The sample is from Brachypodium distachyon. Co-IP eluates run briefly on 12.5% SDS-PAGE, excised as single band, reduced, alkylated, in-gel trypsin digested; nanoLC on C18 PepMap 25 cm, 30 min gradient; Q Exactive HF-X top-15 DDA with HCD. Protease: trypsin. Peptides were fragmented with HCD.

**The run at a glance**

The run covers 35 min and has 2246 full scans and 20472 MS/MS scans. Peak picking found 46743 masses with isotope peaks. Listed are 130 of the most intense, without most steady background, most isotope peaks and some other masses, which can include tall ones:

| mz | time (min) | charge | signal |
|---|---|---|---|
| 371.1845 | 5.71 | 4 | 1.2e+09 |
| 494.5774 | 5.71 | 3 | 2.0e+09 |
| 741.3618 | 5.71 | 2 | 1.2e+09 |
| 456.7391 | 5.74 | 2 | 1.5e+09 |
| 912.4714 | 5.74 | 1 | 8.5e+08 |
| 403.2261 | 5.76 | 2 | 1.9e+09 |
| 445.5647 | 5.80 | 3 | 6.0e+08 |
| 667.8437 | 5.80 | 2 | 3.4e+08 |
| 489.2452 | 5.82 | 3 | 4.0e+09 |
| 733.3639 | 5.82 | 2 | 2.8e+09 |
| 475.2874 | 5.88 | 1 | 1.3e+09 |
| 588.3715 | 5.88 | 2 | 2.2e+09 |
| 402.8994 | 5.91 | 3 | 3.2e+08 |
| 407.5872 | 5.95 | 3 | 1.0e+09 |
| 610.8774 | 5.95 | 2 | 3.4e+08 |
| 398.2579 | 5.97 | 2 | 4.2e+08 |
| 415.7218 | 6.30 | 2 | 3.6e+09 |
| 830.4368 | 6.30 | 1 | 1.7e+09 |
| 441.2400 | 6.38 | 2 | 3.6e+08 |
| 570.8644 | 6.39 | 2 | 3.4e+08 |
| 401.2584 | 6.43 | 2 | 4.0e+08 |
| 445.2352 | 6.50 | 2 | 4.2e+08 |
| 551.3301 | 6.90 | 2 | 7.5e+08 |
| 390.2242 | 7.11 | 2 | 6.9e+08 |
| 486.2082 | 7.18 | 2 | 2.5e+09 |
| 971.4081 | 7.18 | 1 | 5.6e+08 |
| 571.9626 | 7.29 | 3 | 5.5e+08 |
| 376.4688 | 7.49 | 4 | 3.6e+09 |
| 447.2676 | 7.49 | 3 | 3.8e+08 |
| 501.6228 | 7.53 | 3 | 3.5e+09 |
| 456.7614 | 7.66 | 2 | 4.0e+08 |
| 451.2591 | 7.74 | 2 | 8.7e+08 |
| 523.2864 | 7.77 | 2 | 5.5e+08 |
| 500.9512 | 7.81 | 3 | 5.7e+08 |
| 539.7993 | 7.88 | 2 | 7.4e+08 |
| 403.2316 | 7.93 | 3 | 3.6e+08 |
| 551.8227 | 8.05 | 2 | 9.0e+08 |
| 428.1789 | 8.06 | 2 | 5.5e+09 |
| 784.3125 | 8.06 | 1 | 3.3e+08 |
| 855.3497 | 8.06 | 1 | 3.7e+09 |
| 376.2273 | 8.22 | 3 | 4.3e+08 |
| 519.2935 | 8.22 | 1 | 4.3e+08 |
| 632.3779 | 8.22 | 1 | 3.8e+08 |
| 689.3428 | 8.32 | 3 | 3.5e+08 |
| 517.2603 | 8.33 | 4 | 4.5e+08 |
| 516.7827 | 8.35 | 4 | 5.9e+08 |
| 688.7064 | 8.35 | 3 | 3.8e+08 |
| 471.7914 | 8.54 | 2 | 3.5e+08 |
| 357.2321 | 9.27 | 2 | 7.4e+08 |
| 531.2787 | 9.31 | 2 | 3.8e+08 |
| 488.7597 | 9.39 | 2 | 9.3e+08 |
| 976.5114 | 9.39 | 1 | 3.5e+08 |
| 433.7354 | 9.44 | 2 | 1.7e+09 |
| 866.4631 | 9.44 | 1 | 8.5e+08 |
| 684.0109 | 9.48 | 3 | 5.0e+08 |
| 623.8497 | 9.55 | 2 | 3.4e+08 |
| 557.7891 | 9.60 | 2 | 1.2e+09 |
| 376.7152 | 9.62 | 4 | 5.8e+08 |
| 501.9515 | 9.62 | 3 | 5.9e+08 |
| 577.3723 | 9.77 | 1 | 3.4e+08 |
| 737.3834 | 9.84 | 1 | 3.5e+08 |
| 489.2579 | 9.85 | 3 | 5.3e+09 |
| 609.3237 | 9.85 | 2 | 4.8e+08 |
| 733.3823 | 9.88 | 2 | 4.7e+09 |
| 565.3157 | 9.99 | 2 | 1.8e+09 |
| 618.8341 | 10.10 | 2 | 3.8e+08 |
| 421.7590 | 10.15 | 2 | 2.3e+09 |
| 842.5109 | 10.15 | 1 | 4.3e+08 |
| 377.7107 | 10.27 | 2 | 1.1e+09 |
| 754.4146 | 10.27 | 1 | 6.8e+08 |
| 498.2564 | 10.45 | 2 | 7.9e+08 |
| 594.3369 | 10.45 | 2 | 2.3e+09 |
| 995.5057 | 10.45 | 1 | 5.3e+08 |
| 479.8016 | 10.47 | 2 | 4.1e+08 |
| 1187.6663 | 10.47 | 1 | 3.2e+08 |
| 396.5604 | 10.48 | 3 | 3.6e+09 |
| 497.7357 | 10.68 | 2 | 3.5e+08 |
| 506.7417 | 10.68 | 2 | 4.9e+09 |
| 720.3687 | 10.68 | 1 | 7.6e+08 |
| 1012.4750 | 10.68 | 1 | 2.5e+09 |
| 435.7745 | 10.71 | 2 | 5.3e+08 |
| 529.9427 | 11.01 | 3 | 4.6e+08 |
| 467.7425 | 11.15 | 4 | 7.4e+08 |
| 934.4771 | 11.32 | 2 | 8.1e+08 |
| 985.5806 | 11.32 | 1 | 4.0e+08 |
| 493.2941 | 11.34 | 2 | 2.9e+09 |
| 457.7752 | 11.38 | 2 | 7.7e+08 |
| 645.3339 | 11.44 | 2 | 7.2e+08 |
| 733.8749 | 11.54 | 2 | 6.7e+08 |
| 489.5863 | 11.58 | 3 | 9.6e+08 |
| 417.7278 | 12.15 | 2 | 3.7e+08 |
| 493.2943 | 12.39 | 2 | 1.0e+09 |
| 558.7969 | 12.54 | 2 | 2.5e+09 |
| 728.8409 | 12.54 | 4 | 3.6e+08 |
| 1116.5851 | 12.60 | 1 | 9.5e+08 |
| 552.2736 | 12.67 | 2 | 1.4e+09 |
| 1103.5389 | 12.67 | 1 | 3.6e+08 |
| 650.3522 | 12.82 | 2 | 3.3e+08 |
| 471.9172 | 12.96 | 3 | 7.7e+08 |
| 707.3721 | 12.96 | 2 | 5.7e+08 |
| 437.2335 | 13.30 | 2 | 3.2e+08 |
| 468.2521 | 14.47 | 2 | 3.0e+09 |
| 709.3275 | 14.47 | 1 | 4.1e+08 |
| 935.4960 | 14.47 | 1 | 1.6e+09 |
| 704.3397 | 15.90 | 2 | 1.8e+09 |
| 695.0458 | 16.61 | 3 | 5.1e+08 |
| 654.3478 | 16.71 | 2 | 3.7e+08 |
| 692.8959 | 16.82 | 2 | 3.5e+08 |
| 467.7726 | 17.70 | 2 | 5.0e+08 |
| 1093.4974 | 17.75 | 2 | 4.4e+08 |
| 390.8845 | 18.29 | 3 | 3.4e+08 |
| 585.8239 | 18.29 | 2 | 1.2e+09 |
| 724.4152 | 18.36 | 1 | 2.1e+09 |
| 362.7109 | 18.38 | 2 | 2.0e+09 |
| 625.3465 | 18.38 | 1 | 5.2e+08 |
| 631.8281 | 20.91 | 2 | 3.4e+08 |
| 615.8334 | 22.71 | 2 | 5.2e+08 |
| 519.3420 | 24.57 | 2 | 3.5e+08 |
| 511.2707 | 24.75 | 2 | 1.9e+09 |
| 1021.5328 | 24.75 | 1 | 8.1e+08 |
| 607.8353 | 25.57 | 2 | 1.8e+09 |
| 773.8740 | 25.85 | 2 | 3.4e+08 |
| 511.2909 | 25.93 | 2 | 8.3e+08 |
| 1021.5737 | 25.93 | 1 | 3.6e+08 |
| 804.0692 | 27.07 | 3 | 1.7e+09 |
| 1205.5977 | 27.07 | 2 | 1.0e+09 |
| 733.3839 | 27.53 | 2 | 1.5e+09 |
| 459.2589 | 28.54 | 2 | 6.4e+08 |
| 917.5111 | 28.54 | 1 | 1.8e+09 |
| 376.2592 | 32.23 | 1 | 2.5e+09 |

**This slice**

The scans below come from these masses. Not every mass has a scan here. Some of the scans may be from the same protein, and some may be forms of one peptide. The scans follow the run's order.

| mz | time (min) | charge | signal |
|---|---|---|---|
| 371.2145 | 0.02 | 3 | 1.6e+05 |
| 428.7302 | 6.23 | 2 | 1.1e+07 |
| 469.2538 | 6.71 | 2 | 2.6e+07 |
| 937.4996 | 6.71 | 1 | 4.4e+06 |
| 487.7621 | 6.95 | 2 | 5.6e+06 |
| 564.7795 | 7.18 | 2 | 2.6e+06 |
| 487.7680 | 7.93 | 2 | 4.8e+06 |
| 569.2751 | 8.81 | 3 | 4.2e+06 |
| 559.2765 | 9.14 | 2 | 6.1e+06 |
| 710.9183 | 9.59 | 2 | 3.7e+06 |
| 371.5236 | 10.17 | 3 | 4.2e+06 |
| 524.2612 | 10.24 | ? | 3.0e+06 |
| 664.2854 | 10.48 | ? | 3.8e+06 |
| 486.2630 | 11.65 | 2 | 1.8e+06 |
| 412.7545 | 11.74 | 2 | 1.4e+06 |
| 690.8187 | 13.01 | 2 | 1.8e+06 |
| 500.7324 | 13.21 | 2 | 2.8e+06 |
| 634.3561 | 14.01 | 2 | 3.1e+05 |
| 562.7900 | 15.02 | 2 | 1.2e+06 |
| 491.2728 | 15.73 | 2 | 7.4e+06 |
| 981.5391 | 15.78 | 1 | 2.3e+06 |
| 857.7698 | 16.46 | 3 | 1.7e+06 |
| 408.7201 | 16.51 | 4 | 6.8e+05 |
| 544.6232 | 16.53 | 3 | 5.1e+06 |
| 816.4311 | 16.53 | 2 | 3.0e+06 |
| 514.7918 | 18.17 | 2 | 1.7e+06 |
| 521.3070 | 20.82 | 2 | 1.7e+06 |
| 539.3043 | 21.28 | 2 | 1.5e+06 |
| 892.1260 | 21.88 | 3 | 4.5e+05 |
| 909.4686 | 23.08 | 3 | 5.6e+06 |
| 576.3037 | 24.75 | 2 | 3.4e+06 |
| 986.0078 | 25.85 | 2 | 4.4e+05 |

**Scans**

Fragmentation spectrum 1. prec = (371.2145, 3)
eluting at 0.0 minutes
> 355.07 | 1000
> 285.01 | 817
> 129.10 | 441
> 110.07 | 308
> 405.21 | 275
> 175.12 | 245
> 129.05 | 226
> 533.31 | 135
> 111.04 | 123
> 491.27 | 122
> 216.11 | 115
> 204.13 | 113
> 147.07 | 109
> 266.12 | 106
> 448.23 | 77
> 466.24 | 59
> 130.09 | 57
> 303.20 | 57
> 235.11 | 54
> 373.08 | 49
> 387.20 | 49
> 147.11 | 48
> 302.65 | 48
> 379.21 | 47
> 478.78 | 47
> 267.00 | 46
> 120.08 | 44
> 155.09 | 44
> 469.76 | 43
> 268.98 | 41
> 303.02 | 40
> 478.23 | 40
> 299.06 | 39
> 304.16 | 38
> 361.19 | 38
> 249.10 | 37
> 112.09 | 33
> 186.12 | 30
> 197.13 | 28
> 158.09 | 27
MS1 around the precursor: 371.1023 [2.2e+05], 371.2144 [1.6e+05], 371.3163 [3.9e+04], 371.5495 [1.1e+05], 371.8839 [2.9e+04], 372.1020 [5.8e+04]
Proposed sequence: HQLSLKTER
Chance of being right: 99%
Ion assignments: 110.07: imm. H; 112.09: imm. R-NH3; 158.09: y1-NH3+; 175.12: y1+; 249.10: b2-NH3+; 266.12: b2+; 304.16: y2+; 361.19: b3-H2O+; 379.21: b3+; 387.20: y3-H2O+; 405.21: y3+; 448.23: b4-H2O+; 466.24: b4+; 478.78: y8-H2O++; 533.31: y4+

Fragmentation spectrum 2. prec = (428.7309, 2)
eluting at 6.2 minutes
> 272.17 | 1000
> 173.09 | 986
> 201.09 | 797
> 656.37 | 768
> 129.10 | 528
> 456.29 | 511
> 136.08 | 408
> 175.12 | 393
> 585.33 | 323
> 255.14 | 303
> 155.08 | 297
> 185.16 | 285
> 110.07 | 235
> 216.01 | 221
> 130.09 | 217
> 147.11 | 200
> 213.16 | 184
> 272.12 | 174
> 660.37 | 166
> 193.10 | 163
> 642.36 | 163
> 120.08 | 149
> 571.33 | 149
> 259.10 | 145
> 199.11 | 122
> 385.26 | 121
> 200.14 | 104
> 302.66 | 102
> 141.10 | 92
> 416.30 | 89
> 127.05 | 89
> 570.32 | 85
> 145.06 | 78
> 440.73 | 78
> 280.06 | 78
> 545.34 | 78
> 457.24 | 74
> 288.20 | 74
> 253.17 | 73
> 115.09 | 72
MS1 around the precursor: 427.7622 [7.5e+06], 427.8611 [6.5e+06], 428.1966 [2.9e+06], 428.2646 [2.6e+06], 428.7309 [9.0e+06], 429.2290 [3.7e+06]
Proposed sequence: AEAEALPR
Chance of being right: 99%
Ion assignments: 173.09: a2+; 175.12: y1+; 201.09: b2+; 255.14: y2-NH3+; 272.12: b3+; 272.17: y2+; 385.26: y3+; 456.29: y4+; 585.33: y5+; 656.37: y6+

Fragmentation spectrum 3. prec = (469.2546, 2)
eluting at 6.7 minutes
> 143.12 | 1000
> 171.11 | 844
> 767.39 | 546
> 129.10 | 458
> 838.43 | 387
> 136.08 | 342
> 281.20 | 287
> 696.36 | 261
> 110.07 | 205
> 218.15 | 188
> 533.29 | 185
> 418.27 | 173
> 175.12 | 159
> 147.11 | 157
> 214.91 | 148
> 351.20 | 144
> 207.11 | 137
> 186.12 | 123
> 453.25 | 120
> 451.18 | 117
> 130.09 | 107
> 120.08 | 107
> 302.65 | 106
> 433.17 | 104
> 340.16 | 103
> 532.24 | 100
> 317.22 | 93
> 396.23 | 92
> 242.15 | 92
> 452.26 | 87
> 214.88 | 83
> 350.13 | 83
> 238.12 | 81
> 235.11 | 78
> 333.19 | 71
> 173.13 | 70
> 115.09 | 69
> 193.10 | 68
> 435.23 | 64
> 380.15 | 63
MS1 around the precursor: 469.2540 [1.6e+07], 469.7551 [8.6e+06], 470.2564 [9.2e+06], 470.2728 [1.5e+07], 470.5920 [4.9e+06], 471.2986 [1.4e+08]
Proposed sequence: VAAYDTVAK
Chance of being right: 99%
Ion assignments: 129.10: y1-H2O+; 130.09: y1-NH3+; 136.08: imm. Y; 143.12: a2+; 147.11: y1+; 171.11: b2+; 218.15: y2+; 242.15: b3+; 317.22: y3+; 350.13: internal AYD; 380.15: internal YDT; 418.27: y4+; 451.18: internal AYDT; 533.29: y5+; 696.36: y6+; 767.39: y7+; 838.43: y8+

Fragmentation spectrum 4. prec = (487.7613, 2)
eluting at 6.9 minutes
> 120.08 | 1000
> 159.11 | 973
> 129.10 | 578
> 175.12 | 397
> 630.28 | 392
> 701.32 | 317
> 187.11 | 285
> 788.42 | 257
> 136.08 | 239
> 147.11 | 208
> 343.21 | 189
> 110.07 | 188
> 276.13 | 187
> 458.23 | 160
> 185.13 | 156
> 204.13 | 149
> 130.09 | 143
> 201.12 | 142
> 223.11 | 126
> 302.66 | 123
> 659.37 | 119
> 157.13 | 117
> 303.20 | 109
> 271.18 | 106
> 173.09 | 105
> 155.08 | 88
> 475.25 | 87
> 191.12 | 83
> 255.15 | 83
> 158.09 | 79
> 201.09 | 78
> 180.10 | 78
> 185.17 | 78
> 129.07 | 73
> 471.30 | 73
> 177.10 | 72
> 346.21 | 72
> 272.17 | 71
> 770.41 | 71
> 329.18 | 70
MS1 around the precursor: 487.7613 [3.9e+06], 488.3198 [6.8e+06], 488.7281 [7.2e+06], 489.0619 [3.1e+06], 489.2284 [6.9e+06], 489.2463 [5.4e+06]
Proposed sequence: SVEALEQAK
Chance of being right: 99%
Ion assignments: 129.10: y1-H2O+; 130.09: y1-NH3+; 147.11: y1+; 159.11: a2+; 187.11: b2+; 201.12: y2-NH3+; 329.18: y3-NH3+; 346.21: y3+; 475.25: y4+; 659.37: y6+; 770.41: y7-H2O+; 788.42: y7+

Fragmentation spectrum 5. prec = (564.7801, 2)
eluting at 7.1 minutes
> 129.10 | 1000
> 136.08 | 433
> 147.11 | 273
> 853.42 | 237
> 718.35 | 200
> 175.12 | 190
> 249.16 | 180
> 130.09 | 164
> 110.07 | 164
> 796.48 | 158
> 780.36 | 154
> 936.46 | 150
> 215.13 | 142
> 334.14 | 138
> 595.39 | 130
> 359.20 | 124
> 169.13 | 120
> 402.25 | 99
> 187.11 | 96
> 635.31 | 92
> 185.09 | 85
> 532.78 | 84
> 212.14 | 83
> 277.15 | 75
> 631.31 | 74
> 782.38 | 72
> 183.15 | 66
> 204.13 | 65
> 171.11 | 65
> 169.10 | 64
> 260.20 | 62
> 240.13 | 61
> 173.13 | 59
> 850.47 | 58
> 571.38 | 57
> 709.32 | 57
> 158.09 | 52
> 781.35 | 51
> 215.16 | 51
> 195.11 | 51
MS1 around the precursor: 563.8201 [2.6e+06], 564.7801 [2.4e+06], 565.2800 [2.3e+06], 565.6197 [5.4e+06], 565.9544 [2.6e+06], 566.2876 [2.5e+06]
Proposed sequence: KM(+15.99)AFFEPSR
Chance of being right: 90%
Ion assignments: 158.09: y1-NH3+; 175.12: y1+; 212.14: b2-CH4SO+; 359.20: y3+; 532.78: parent-CH4SO++; 635.31: y5+; 782.38: y6+; 853.42: y7+; 936.46: y8-CH4SO+
Further peaks fit a co-eluting peptide: AAGSHAVDAPVSGGDVGAR/3 at m/z 565.28, with 402.25: y4+; 631.31: y7+; 709.32: b8+; 718.35: y8+; 780.36: b9+

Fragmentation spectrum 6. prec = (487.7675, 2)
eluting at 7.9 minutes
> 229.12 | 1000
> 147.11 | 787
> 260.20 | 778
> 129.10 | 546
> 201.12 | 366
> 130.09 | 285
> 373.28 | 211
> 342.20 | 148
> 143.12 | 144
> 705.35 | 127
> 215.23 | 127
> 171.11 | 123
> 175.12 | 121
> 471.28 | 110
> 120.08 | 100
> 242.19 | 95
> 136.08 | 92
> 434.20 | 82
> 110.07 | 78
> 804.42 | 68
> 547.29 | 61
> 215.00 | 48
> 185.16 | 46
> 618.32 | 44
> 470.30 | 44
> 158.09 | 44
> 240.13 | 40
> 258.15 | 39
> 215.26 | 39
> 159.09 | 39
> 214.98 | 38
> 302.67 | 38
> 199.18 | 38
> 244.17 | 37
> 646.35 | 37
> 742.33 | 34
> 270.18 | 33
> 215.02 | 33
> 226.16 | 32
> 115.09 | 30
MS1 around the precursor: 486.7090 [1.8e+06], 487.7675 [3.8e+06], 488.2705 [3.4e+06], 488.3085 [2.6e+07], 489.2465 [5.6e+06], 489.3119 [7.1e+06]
Proposed sequence: AVVSAIGSDR
Chance of being right: 95%
Ion assignments: 143.12: a2+; 158.09: y1-NH3+; 171.11: b2+; 175.12: y1+; 242.19: a3+; 270.18: b3+; 434.20: y4+; 547.29: y5+; 618.32: y6+; 705.35: y7+; 804.42: y8+

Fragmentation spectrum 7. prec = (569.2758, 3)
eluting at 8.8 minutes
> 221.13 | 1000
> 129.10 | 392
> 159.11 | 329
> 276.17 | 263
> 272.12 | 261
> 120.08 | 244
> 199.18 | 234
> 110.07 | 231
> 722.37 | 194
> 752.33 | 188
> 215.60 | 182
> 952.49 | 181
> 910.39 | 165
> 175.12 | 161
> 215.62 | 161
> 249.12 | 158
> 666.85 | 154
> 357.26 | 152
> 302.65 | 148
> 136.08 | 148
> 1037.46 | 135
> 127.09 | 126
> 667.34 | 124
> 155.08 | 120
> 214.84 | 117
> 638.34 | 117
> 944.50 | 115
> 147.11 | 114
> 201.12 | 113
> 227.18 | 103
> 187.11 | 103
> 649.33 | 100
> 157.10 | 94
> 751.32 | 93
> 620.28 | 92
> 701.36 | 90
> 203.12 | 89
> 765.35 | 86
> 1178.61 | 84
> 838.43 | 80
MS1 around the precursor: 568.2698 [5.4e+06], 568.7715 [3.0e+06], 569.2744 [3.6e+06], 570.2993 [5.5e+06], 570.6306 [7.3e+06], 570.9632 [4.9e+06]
Proposed sequence: NPVHN(+0.98)GHALLM(+15.99)NDTR
Chance of being right: 25%
Alternative assignments: N(+0.98)PVHNGHALLM(+15.99)NDTR (10%)
Ion assignments, taking the likeliest candidate: 110.07: imm. H; 175.12: y1+; 276.17: y2+; 620.28: b6+; 701.36: y6-CH4SO+; 765.35: y6+

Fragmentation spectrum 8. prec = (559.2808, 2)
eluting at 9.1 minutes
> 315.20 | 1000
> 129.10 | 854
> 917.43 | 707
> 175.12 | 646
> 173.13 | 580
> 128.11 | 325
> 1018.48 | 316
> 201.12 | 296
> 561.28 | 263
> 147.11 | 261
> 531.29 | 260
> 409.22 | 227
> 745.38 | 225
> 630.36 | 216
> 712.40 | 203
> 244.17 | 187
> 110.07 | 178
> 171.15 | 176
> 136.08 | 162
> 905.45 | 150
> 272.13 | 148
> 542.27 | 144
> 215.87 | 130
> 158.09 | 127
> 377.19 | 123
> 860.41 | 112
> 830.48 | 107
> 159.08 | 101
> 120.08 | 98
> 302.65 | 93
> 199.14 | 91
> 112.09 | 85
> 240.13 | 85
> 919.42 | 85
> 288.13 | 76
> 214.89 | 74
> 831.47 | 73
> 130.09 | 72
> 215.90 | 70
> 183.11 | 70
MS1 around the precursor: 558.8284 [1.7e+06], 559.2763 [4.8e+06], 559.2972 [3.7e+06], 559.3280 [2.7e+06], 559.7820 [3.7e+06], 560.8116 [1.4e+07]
Proposed sequence: VTGDDVNLER
Chance of being right: 99%
Ion assignments: 112.09: imm. R-NH3; 158.09: y1-NH3+; 173.13: a2+; 175.12: y1+; 183.11: b2-H2O+; 201.12: b2+; 240.13: b3-H2O+; 531.29: y4+; 630.36: y5+; 745.38: y6+; 860.41: y7+; 917.43: y8+; 1018.48: y9+

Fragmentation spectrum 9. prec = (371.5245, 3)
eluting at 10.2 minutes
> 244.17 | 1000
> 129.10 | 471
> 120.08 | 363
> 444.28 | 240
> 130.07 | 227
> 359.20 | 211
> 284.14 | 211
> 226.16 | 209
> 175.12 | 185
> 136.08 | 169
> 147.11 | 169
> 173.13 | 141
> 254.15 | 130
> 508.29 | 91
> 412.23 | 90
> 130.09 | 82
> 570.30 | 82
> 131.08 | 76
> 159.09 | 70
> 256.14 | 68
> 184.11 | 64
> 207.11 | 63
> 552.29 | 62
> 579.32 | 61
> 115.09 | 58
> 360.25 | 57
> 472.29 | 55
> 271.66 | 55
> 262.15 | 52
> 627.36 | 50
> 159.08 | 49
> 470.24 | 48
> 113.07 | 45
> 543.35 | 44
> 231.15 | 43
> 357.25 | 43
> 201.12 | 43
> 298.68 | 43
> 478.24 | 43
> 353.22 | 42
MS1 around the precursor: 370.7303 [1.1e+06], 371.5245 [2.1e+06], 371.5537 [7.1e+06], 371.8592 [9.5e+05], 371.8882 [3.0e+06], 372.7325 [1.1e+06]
Proposed sequence: KMAFFEPSR
Chance of being right: 99%
Ion assignments: 120.08: imm. F; 175.12: y1+; 262.15: y2+; 359.20: y3+; 470.24: y4-H2O+; 478.24: b4+

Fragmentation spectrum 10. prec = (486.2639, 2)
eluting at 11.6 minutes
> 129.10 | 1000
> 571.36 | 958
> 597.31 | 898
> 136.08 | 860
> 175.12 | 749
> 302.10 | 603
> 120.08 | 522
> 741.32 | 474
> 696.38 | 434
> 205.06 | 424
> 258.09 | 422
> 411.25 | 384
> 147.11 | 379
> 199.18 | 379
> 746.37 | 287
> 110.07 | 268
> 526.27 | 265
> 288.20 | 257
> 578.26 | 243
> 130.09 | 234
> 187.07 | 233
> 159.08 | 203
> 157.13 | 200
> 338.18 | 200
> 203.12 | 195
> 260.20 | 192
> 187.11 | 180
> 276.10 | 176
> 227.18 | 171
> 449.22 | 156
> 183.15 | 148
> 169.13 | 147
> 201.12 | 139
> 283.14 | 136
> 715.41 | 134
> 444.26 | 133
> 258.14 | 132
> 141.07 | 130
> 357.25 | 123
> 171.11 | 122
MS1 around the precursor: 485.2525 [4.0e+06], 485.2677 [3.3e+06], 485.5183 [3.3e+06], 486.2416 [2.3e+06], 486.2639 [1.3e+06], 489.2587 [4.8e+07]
Proposed sequence: ADDVPLSVR
Chance of being right: 95%
Ion assignments: 159.08: a2+; 175.12: y1+; 187.07: b2+; 302.10: b3+; 571.36: y5+

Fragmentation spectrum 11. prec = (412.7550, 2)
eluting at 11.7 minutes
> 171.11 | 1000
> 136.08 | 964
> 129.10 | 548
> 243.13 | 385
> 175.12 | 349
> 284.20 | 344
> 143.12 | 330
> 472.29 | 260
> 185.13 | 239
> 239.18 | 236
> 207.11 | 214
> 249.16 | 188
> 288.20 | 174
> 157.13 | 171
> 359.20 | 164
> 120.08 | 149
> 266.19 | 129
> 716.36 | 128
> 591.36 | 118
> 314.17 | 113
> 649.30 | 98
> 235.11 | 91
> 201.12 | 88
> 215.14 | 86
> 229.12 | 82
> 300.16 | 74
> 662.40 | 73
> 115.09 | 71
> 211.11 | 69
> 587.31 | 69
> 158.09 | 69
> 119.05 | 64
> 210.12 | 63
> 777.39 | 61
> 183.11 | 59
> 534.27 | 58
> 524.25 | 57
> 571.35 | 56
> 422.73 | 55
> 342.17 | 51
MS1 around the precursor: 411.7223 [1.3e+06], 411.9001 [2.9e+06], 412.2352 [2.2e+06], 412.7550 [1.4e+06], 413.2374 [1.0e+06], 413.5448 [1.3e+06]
Proposed sequence: not identified

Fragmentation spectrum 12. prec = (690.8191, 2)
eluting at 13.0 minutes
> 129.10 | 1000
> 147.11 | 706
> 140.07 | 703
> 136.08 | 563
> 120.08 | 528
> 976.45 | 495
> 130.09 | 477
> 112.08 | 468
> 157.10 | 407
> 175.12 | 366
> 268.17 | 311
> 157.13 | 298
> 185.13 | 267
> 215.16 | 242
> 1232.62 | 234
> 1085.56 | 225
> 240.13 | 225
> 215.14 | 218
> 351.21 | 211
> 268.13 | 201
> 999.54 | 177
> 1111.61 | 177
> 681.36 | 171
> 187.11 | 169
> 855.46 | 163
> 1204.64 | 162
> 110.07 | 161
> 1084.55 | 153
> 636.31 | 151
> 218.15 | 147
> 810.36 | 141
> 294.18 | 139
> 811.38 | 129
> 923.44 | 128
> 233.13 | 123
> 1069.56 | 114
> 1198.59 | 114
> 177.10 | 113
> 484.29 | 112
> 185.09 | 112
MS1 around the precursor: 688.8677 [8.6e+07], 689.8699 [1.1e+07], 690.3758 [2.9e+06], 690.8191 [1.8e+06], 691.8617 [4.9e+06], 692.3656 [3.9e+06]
Proposed sequence: PSSADIADDGFSAK
Chance of being right: 80%
Ion assignments: 120.08: imm. F; 129.10: y1-H2O+; 130.09: y1-NH3+; 147.11: y1+; 157.10: a2+; 185.09: b2+; 218.15: y2+; 810.36: y8+; 923.44: y9+

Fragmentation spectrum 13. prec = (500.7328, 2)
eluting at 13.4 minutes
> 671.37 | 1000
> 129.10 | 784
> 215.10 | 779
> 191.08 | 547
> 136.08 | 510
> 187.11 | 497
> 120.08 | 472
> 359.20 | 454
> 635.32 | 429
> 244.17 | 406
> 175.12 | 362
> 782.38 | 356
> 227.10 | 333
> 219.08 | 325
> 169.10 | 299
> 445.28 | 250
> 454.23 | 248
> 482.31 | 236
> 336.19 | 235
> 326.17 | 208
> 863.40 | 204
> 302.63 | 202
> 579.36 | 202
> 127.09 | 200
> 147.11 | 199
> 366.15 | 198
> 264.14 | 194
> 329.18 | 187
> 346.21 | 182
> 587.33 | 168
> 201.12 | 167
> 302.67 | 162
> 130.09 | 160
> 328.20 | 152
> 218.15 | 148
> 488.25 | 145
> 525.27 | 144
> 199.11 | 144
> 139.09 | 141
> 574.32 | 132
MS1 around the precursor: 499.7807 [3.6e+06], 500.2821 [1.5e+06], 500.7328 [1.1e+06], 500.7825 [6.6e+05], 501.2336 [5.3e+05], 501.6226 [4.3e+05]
Against scan 5, this peptide measures about 128.09 Da lighter. Recurring here: scan 5's y1+, y3+, y5+ and y6+.
Proposed sequence: M(+15.99)AFFEPSR
Chance of being right: 99%
Ion assignments: 120.08: imm. F; 175.12: y1+; 191.08: a2+; 219.08: b2+; 359.20: y3+; 366.15: b3+; 488.25: y4+; 635.32: y5+; 782.38: y6+

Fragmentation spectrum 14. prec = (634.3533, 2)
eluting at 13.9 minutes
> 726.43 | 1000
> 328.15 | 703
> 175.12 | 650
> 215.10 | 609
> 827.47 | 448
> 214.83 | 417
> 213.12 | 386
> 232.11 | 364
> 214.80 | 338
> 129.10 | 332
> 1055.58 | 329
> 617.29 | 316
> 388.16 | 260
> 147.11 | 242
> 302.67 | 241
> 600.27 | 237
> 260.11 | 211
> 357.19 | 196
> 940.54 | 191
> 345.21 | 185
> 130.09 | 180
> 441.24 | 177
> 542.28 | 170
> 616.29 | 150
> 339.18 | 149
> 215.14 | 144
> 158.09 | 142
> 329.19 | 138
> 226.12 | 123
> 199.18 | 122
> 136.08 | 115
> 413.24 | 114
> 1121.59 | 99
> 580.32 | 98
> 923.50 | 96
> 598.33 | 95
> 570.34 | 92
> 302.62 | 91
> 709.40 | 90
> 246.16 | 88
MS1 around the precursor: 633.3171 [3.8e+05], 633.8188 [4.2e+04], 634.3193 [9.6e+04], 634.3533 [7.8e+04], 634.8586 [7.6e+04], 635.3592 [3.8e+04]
Proposed sequence: (+42.01)-AVDLTPRQPTK
Chance of being right: 99%
Ion assignments: 129.10: y1-H2O+; 130.09: y1-NH3+; 147.11: y1+; 213.12: b2+; 215.10: internal VD; 215.14: internal LT; 226.12: internal QP; 328.15: b3+; 345.21: y3+; 413.24: a4+; 441.24: b4+; 542.28: b5+; 580.32: internal PRQPT; 709.40: y6-NH3+; 726.43: y6+; 827.47: y7+; 923.50: b8+; 1055.58: y9+; 1121.59: b10+

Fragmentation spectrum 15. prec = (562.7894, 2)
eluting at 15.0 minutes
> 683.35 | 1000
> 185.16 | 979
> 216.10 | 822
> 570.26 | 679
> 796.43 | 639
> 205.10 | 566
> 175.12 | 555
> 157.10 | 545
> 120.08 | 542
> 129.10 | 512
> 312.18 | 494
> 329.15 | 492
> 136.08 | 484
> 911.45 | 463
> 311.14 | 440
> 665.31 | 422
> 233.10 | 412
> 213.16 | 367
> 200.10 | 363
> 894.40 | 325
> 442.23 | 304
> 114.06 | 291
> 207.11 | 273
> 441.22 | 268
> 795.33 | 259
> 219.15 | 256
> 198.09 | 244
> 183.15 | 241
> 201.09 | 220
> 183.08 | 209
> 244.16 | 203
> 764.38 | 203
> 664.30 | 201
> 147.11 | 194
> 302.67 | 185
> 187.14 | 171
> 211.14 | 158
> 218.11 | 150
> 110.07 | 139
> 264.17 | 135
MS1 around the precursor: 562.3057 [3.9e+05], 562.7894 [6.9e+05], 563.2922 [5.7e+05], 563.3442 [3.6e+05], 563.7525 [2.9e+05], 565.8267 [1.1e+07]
Proposed sequence: (+42.01)-ASQLIEEHR
Chance of being right: 99%
Ion assignments: 110.07: imm. H; 114.06: b1+; 175.12: y1+; 183.08: b2-H2O+; 201.09: b2+; 311.14: b3-H2O+; 312.18: y2+; 329.15: b3+; 441.22: y3+; 442.23: b4+; 570.26: y4+; 683.35: y5+; 796.43: y6+

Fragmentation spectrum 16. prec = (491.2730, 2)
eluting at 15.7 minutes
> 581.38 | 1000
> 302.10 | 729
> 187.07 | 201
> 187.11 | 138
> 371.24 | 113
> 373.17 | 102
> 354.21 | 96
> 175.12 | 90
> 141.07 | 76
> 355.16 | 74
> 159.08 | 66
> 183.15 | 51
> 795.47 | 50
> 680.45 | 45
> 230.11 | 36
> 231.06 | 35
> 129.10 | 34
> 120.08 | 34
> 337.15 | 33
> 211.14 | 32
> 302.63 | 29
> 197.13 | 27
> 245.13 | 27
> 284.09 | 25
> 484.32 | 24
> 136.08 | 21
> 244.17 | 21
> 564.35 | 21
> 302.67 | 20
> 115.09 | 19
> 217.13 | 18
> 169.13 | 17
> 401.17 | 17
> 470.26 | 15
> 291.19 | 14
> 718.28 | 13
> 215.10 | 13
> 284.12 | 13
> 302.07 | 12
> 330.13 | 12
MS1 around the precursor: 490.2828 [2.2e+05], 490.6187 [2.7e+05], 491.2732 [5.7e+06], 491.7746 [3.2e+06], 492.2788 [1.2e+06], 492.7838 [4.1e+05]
Proposed sequence: ADDVPLPVR
Chance of being right: 99%
Ion assignments: 159.08: a2+; 169.13: internal VP-CO; 175.12: y1+; 183.15: internal PL-CO; 187.07: b2+; 187.11: internal DV-CO; 197.13: internal VP; 211.14: internal PL; 215.10: internal DV; 231.06: internal DD; 284.09: b3-H2O+; 291.19: y5++; 302.10: b3+; 354.21: y3-NH3+; 371.24: y3+; 373.17: a4+; 401.17: b4+; 484.32: y4+; 564.35: y5-NH3+; 581.38: y5+; 680.45: y6+; 795.47: y7+

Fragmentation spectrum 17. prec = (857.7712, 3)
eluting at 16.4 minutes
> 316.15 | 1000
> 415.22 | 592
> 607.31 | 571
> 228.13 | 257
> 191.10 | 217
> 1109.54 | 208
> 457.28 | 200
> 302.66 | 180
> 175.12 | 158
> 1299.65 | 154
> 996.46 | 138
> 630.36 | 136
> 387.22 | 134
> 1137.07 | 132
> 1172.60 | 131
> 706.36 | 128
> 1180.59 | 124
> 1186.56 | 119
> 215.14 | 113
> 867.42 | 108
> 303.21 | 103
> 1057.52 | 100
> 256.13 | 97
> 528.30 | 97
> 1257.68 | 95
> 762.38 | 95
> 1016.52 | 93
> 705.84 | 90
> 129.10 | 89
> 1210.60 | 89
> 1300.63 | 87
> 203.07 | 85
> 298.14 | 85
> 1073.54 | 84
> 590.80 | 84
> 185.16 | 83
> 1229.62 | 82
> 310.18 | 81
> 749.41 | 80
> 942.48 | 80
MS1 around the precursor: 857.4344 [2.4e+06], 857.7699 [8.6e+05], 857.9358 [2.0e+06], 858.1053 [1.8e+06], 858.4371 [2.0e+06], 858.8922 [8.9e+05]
Proposed sequence: INAGANFYIVGRDPAGMGHPTEKR
Chance of being right: 90%
Ion assignments: 175.12: y1+; 228.13: b2+; 303.21: y2+; 590.80: y11++; 630.36: y5+; 749.41: y6-H2O+; 942.48: y17++; 1137.07: y21++; 1172.60: y22++; 1180.59: y11+; 1229.62: y23++
Further peaks fit a co-eluting peptide: SDLVIETHKEEELTA/2 at m/z 857.43, with 191.10: y2+; 203.07: b2+; 316.15: b3+; 415.22: b4+; 528.30: b5+; 1057.52: y9+; 1186.56: y10+; 1299.65: y11+

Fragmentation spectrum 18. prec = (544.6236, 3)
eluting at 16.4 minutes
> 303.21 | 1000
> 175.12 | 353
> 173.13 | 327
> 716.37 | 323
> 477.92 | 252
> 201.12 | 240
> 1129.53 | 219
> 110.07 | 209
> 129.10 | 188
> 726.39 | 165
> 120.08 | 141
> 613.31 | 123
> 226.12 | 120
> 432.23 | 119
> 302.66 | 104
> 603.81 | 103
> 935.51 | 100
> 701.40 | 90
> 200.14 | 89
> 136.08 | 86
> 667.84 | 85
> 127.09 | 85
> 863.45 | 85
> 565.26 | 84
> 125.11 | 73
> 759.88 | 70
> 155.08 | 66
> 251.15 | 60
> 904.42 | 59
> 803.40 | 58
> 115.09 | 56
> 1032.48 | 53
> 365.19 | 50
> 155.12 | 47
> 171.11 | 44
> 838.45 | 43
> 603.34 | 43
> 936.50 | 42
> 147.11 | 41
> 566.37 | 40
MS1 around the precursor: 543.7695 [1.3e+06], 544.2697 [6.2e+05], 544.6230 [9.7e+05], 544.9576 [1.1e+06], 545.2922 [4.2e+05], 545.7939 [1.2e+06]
Proposed sequence: LSPQQLRDEFDKR
Chance of being right: 99%
Ion assignments: 120.08: imm. F; 173.13: a2+; 175.12: y1+; 201.12: b2+; 226.12: internal PQ; 303.21: y2+; 477.92: y11+++; 603.81: y9++; 667.84: y10++; 716.37: y11++; 759.88: y12++

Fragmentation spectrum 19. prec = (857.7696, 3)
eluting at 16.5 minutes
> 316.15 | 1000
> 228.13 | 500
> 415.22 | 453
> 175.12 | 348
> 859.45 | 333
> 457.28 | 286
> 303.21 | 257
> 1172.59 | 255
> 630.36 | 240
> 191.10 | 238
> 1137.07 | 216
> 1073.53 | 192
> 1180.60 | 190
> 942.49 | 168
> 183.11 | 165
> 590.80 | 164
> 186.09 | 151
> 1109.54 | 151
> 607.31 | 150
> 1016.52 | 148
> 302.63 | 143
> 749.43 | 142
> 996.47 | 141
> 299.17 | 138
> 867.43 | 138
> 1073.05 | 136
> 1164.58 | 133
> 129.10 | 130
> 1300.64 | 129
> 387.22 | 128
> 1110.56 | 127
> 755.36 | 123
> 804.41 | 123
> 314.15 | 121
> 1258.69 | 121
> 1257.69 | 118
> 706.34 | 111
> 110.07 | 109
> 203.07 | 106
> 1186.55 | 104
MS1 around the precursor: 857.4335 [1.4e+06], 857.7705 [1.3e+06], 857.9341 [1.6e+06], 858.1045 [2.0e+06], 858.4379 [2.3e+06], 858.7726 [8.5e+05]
The same precursor as scan 17 and at about the same time. Shared peaks include that scan's y1+, y2+, y5+, y11+, y11++, y17++, y21++ and y22++.
Proposed sequence: INAGANFYIVGRDPAGMGHPTEKR
Chance of being right: 90%
Ion assignments: 110.07: imm. H; 175.12: y1+; 228.13: b2+; 299.17: b3+; 303.21: y2+; 314.15: internal NAGA; 590.80: y11++; 630.36: y5+; 804.41: y15++; 942.49: y17++; 1073.05: y19++; 1137.07: y21++; 1172.59: y22++; 1180.60: y11+; 1258.69: b12-H2O+

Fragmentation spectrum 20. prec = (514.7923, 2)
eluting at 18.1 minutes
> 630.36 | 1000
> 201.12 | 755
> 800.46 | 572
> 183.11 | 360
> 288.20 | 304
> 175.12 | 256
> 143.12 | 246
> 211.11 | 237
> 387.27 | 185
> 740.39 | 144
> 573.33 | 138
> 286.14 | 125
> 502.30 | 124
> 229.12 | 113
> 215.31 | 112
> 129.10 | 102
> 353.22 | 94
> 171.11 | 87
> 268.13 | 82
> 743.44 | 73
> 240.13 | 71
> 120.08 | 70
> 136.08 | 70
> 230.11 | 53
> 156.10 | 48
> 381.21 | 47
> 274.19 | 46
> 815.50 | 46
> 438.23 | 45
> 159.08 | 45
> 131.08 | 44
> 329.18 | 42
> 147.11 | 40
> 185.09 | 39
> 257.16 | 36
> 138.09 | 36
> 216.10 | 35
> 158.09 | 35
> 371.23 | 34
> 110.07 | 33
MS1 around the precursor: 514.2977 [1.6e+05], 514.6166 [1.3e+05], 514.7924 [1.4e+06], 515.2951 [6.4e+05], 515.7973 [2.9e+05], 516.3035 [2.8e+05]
Proposed sequence: EVGLGADLVR
Chance of being right: 99%
Ion assignments: 143.12: internal GL-CO; 158.09: y1-NH3+; 171.11: internal GL; 175.12: y1+; 201.12: a2+; 211.11: b2-H2O+; 229.12: b2+; 257.16: y2-NH3+; 268.13: b3-H2O+; 274.19: y2+; 286.14: b3+; 381.21: b4-H2O+; 387.27: y3+; 438.23: b5-H2O+; 502.30: y4+; 573.33: y5+; 630.36: y6+; 743.44: y7+; 800.46: y8+

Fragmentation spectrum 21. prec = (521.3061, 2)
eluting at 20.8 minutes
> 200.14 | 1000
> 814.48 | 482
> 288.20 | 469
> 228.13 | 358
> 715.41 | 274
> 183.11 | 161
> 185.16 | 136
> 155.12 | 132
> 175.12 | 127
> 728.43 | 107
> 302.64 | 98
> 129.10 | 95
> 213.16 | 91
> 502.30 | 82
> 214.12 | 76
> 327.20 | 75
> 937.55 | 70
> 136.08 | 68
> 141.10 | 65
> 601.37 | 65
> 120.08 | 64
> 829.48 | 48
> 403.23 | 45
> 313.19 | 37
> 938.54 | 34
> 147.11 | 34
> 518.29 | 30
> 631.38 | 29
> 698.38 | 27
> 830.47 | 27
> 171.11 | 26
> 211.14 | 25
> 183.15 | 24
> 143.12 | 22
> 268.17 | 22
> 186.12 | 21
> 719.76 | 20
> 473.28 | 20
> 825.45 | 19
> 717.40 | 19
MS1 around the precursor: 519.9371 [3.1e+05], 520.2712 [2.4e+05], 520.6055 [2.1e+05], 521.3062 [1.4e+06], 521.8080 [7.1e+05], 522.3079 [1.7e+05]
Proposed sequence: NIVNVVDLR
Chance of being right: 99%
Ion assignments: 175.12: y1+; 185.16: internal IV-CO; 186.12: internal VN-CO; 200.14: a2+; 213.16: internal IV; 214.12: internal VN; 228.13: b2+; 288.20: y2+; 313.19: internal VNV; 327.20: b3+; 403.23: y3+; 502.30: y4+; 601.37: y5+; 698.38: y6-NH3+; 715.41: y6+; 814.48: y7+

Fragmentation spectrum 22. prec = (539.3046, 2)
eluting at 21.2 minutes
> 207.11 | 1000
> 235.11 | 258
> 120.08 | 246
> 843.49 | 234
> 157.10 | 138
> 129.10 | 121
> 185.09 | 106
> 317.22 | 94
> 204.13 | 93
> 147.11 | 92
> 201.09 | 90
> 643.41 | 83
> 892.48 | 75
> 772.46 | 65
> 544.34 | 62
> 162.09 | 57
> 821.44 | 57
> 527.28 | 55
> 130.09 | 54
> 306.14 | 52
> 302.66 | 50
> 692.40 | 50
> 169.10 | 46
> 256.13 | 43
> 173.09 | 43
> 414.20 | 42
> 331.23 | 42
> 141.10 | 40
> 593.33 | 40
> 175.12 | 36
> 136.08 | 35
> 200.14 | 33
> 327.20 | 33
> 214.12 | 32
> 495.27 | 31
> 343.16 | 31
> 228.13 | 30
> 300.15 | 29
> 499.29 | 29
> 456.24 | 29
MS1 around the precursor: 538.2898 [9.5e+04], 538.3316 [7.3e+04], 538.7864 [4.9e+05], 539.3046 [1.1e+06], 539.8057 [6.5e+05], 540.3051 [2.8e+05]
Proposed sequence: SFAEVNILGK
Chance of being right: 99%
Ion assignments: 120.08: imm. F; 129.10: y1-H2O+; 130.09: y1-NH3+; 147.11: y1+; 173.09: internal AE-CO; 200.14: internal NI-CO; 201.09: internal AE; 204.13: y2+; 207.11: a2+; 214.12: internal VN; 228.13: internal NI; 235.11: b2+; 300.15: internal AEV; 306.14: b3+; 317.22: y3+; 327.20: internal VNI; 343.16: internal EVN; 414.20: internal AEVN; 456.24: internal EVNI; 544.34: y5+; 643.41: y6+; 772.46: y7+; 843.49: y8+

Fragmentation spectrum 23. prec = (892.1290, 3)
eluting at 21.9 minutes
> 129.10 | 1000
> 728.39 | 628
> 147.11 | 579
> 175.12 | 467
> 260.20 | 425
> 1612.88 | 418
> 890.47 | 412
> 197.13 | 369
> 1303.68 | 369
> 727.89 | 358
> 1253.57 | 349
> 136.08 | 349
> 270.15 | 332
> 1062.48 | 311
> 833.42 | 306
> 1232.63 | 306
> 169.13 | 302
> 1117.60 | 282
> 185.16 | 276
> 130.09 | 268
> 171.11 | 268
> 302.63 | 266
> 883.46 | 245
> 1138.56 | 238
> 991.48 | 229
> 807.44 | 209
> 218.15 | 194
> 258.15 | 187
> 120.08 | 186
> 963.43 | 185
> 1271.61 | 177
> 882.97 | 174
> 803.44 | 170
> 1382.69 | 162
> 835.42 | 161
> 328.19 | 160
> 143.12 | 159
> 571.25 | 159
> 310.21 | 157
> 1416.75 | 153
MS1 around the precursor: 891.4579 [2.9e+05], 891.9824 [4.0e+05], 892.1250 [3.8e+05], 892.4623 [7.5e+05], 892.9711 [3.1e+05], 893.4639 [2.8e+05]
Proposed sequence: VASYANDQNVPVIADGGISYSGHIVK
Chance of being right: 90%
Ion assignments: 129.10: y1-H2O+; 130.09: y1-NH3+; 136.08: imm. Y; 143.12: a2+; 147.11: y1+; 171.11: b2+; 258.15: b3+; 310.21: internal PVI; 803.44: y7+; 835.42: y24+++; 890.47: y8+; 963.43: b9+; 1062.48: b10+; 1117.60: y11+; 1232.63: y12+; 1303.68: y13+; 1416.75: y14+; 1612.88: y16+

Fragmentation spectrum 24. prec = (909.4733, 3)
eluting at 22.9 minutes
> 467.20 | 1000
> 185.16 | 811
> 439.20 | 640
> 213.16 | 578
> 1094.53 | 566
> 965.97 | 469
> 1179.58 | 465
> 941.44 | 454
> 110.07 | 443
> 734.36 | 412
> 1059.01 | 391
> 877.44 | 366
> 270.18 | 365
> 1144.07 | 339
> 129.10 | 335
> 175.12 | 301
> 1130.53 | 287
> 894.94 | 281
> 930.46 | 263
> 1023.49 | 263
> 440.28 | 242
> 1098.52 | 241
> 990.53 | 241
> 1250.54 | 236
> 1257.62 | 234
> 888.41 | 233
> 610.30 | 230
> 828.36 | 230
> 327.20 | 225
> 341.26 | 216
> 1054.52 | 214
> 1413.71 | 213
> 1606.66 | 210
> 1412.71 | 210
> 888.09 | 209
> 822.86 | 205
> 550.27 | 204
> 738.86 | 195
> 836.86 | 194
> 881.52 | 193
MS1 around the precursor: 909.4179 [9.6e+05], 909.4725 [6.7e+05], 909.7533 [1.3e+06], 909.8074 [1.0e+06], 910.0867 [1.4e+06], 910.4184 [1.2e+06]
Proposed sequence: LVGVAVAADAASSGSPAPVSEYMRPAPR
Chance of being right: 90%
Ion assignments: 175.12: y1+; 185.16: a2+; 213.16: b2+; 270.18: b3+; 327.20: internal VGVA; 440.28: b5+; 894.94: y17++; 930.46: y18++; 965.97: y19++; 1023.49: y20++; 1059.01: y21++; 1094.53: y22++; 1144.07: b24++; 1179.58: y24++; 1257.62: y26++
Further peaks fit a co-eluting peptide: ANSGHPGLPMGC(+57.02)APMGHILYDEVM(+15.99)R/3 at m/z 909.42, with 467.20: b5+; 550.27: y4+; 734.36: b8+; 828.36: y6+; 941.44: y7+; 1054.52: y8+; 1250.54: b13+

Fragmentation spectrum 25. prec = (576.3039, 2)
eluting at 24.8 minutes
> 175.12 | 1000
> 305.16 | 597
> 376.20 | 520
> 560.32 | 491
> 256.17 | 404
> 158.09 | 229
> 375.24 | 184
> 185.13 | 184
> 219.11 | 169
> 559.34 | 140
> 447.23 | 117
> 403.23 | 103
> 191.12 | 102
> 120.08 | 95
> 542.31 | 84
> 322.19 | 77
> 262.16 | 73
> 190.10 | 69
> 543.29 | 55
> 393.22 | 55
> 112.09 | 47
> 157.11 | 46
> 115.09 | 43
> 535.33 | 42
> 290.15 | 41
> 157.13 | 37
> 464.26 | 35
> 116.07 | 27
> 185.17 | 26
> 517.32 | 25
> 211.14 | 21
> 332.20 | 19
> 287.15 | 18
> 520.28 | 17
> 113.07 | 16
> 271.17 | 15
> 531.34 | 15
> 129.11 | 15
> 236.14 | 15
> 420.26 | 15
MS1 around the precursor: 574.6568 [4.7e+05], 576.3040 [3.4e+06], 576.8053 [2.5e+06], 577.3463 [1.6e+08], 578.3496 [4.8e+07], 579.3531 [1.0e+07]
Proposed sequence: VLEFFHFGR
Chance of being right: 40%
Ion assignments: 112.09: imm. R-NH3; 120.08: imm. F; 129.11: imm. R; 157.11: y1-H2O+; 158.09: y1-NH3+; 175.12: y1+; 185.17: a2+

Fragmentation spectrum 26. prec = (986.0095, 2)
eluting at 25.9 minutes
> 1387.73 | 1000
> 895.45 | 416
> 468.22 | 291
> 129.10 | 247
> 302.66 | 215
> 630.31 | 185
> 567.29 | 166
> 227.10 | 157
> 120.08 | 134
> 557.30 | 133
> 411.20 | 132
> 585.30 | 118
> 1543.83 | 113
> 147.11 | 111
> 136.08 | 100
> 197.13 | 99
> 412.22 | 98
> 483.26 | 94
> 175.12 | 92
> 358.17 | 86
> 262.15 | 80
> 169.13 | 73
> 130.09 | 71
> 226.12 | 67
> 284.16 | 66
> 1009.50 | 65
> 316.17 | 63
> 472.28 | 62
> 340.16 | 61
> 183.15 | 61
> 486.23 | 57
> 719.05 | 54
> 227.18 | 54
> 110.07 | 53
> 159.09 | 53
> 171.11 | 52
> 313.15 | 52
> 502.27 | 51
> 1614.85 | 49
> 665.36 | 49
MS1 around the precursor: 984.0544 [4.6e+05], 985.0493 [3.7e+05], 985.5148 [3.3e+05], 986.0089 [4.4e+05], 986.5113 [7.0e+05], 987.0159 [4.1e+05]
Proposed sequence: AFPVSAFQLNPPAPEGEAK selected as M+1
Chance of being right: 90%
Ion assignments: 120.08: imm. F; 129.10: y1-H2O+; 130.09: y1-NH3+; 147.11: y1+; 284.16: internal PVS; 316.17: b3+; 502.27: b5+; 630.31: y6+; 895.45: y9+; 1009.50: y10+

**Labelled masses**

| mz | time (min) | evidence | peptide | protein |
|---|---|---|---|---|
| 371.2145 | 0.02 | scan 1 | HQLSLKTER | 60S ribosomal protein L35 (I1I9U7) |
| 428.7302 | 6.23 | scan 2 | AEAEALPR | sulfate adenylyltransferase (I1IVU3) |
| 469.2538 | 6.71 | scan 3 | VAAYDTVAK | sulfate adenylyltransferase (I1IVU3) |
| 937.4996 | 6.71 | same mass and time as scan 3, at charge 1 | VAAYDTVAK | sulfate adenylyltransferase (I1IVU3) |
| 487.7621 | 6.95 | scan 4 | SVEALEQAK | Adenylosuccinate lyase (I1H648) |
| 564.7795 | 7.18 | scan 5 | KM(+15.99)AFFEPSR | sulfate adenylyltransferase (I1IVU3) |
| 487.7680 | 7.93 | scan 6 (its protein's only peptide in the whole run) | AVVSAIGSDR | NADH:flavin oxidoreductase/NADH oxidase N-terminal domain-containing protein (I1I7N2) (rests on one peptide) |
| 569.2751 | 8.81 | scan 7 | NPVHN(+0.98)GHALLM(+15.99)NDTR (only a guess) | sulfate adenylyltransferase (I1IVU3), if the peptide is right |
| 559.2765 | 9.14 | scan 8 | VTGDDVNLER | Riboflavin synthase (I1IHS9) |
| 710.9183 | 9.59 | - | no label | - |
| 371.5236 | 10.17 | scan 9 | KMAFFEPSR | sulfate adenylyltransferase (I1IVU3) |
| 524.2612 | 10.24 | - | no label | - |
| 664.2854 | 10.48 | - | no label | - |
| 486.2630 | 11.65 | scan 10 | ADDVPLSVR | a variant or close relative of sulfate adenylyltransferase (I1IVU3) |
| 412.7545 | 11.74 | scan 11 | no label | - |
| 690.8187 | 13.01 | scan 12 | PSSADIADDGFSAK (uncertain) | Inosine-5'-monophosphate dehydrogenase (I1GMN6), if the peptide is right |
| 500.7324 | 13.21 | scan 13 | M(+15.99)AFFEPSR | sulfate adenylyltransferase (I1IVU3) |
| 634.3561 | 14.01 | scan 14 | (+42.01)-AVDLTPRQPTK | Cupin type-1 domain-containing protein (I1HMD5) |
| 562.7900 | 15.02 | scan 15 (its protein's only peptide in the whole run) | (+42.01)-ASQLIEEHR | Uncharacterized protein (I1HJT1) (rests on one peptide) |
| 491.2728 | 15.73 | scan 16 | ADDVPLPVR | sulfate adenylyltransferase (I1IVU3) |
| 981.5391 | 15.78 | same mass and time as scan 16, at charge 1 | ADDVPLPVR | sulfate adenylyltransferase (I1IVU3) |
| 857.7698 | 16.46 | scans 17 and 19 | INAGANFYIVGRDPAGMGHPTEKR | sulfate adenylyltransferase (I1IVU3) |
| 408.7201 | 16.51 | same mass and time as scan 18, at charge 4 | LSPQQLRDEFDKR | sulfate adenylyltransferase (I1IVU3) |
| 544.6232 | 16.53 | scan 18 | LSPQQLRDEFDKR | sulfate adenylyltransferase (I1IVU3) |
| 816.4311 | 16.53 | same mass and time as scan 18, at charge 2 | LSPQQLRDEFDKR | sulfate adenylyltransferase (I1IVU3) |
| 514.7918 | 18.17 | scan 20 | EVGLGADLVR | Cupin type-1 domain-containing protein (I1HMD5) |
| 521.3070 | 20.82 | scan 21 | NIVNVVDLR | Adenylosuccinate lyase (I1H648) |
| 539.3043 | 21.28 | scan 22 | SFAEVNILGK | Adenylosuccinate lyase (I1H648) |
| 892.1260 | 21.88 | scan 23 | VASYANDQNVPVIADGGISYSGHIVK | Inosine-5'-monophosphate dehydrogenase (I1GMN6) |
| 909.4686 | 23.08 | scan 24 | LVGVAVAADAASSGSPAPVSEYMRPAPR | Inosine-5'-monophosphate dehydrogenase (I1GMN6) |
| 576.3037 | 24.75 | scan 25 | VLEFFHFGR (only a guess) | Adenylosuccinate lyase (I1H648), if the peptide is right |
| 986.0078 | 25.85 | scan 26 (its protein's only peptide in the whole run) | AFPVSAFQLNPPAPEGEAK selected as M+1 | Uncharacterized protein (I1HJT1) (rests on one peptide) |

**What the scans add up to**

- Scans 2, 3, 5, 9, 10, 13, 16, 17, 18 and 19: 8 peptides of sulfate adenylyltransferase (BRADI_5g01950v3, I1IVU3) or of its close relatives. Scan 7 may belong here too.
- Scans 4, 21 and 22: 3 peptides of Adenylosuccinate lyase (LOC100825138, I1H648). These scans cover residues 58-66, 264-273 and 521-529 of its 535 residues. Scan 25 may belong here too.
- Scans 14 and 20: 2 peptides of Cupin type-1 domain-containing protein (LOC100823576, I1HMD5). These scans cover residues 2-12 and 223-232 of its 358 residues.
- Scans 15 and 26: 2 peptides of Uncharacterized protein (LOC100831124, I1HJT1). These scans cover residues 2-10 and 131-149 of its 162 residues.
- Scans 23 and 24: 2 peptides of Inosine-5'-monophosphate dehydrogenase (LOC100827925, I1GMN6). These scans cover residues 145-172 and 339-364 of its 501 residues. Scan 12 may belong here too.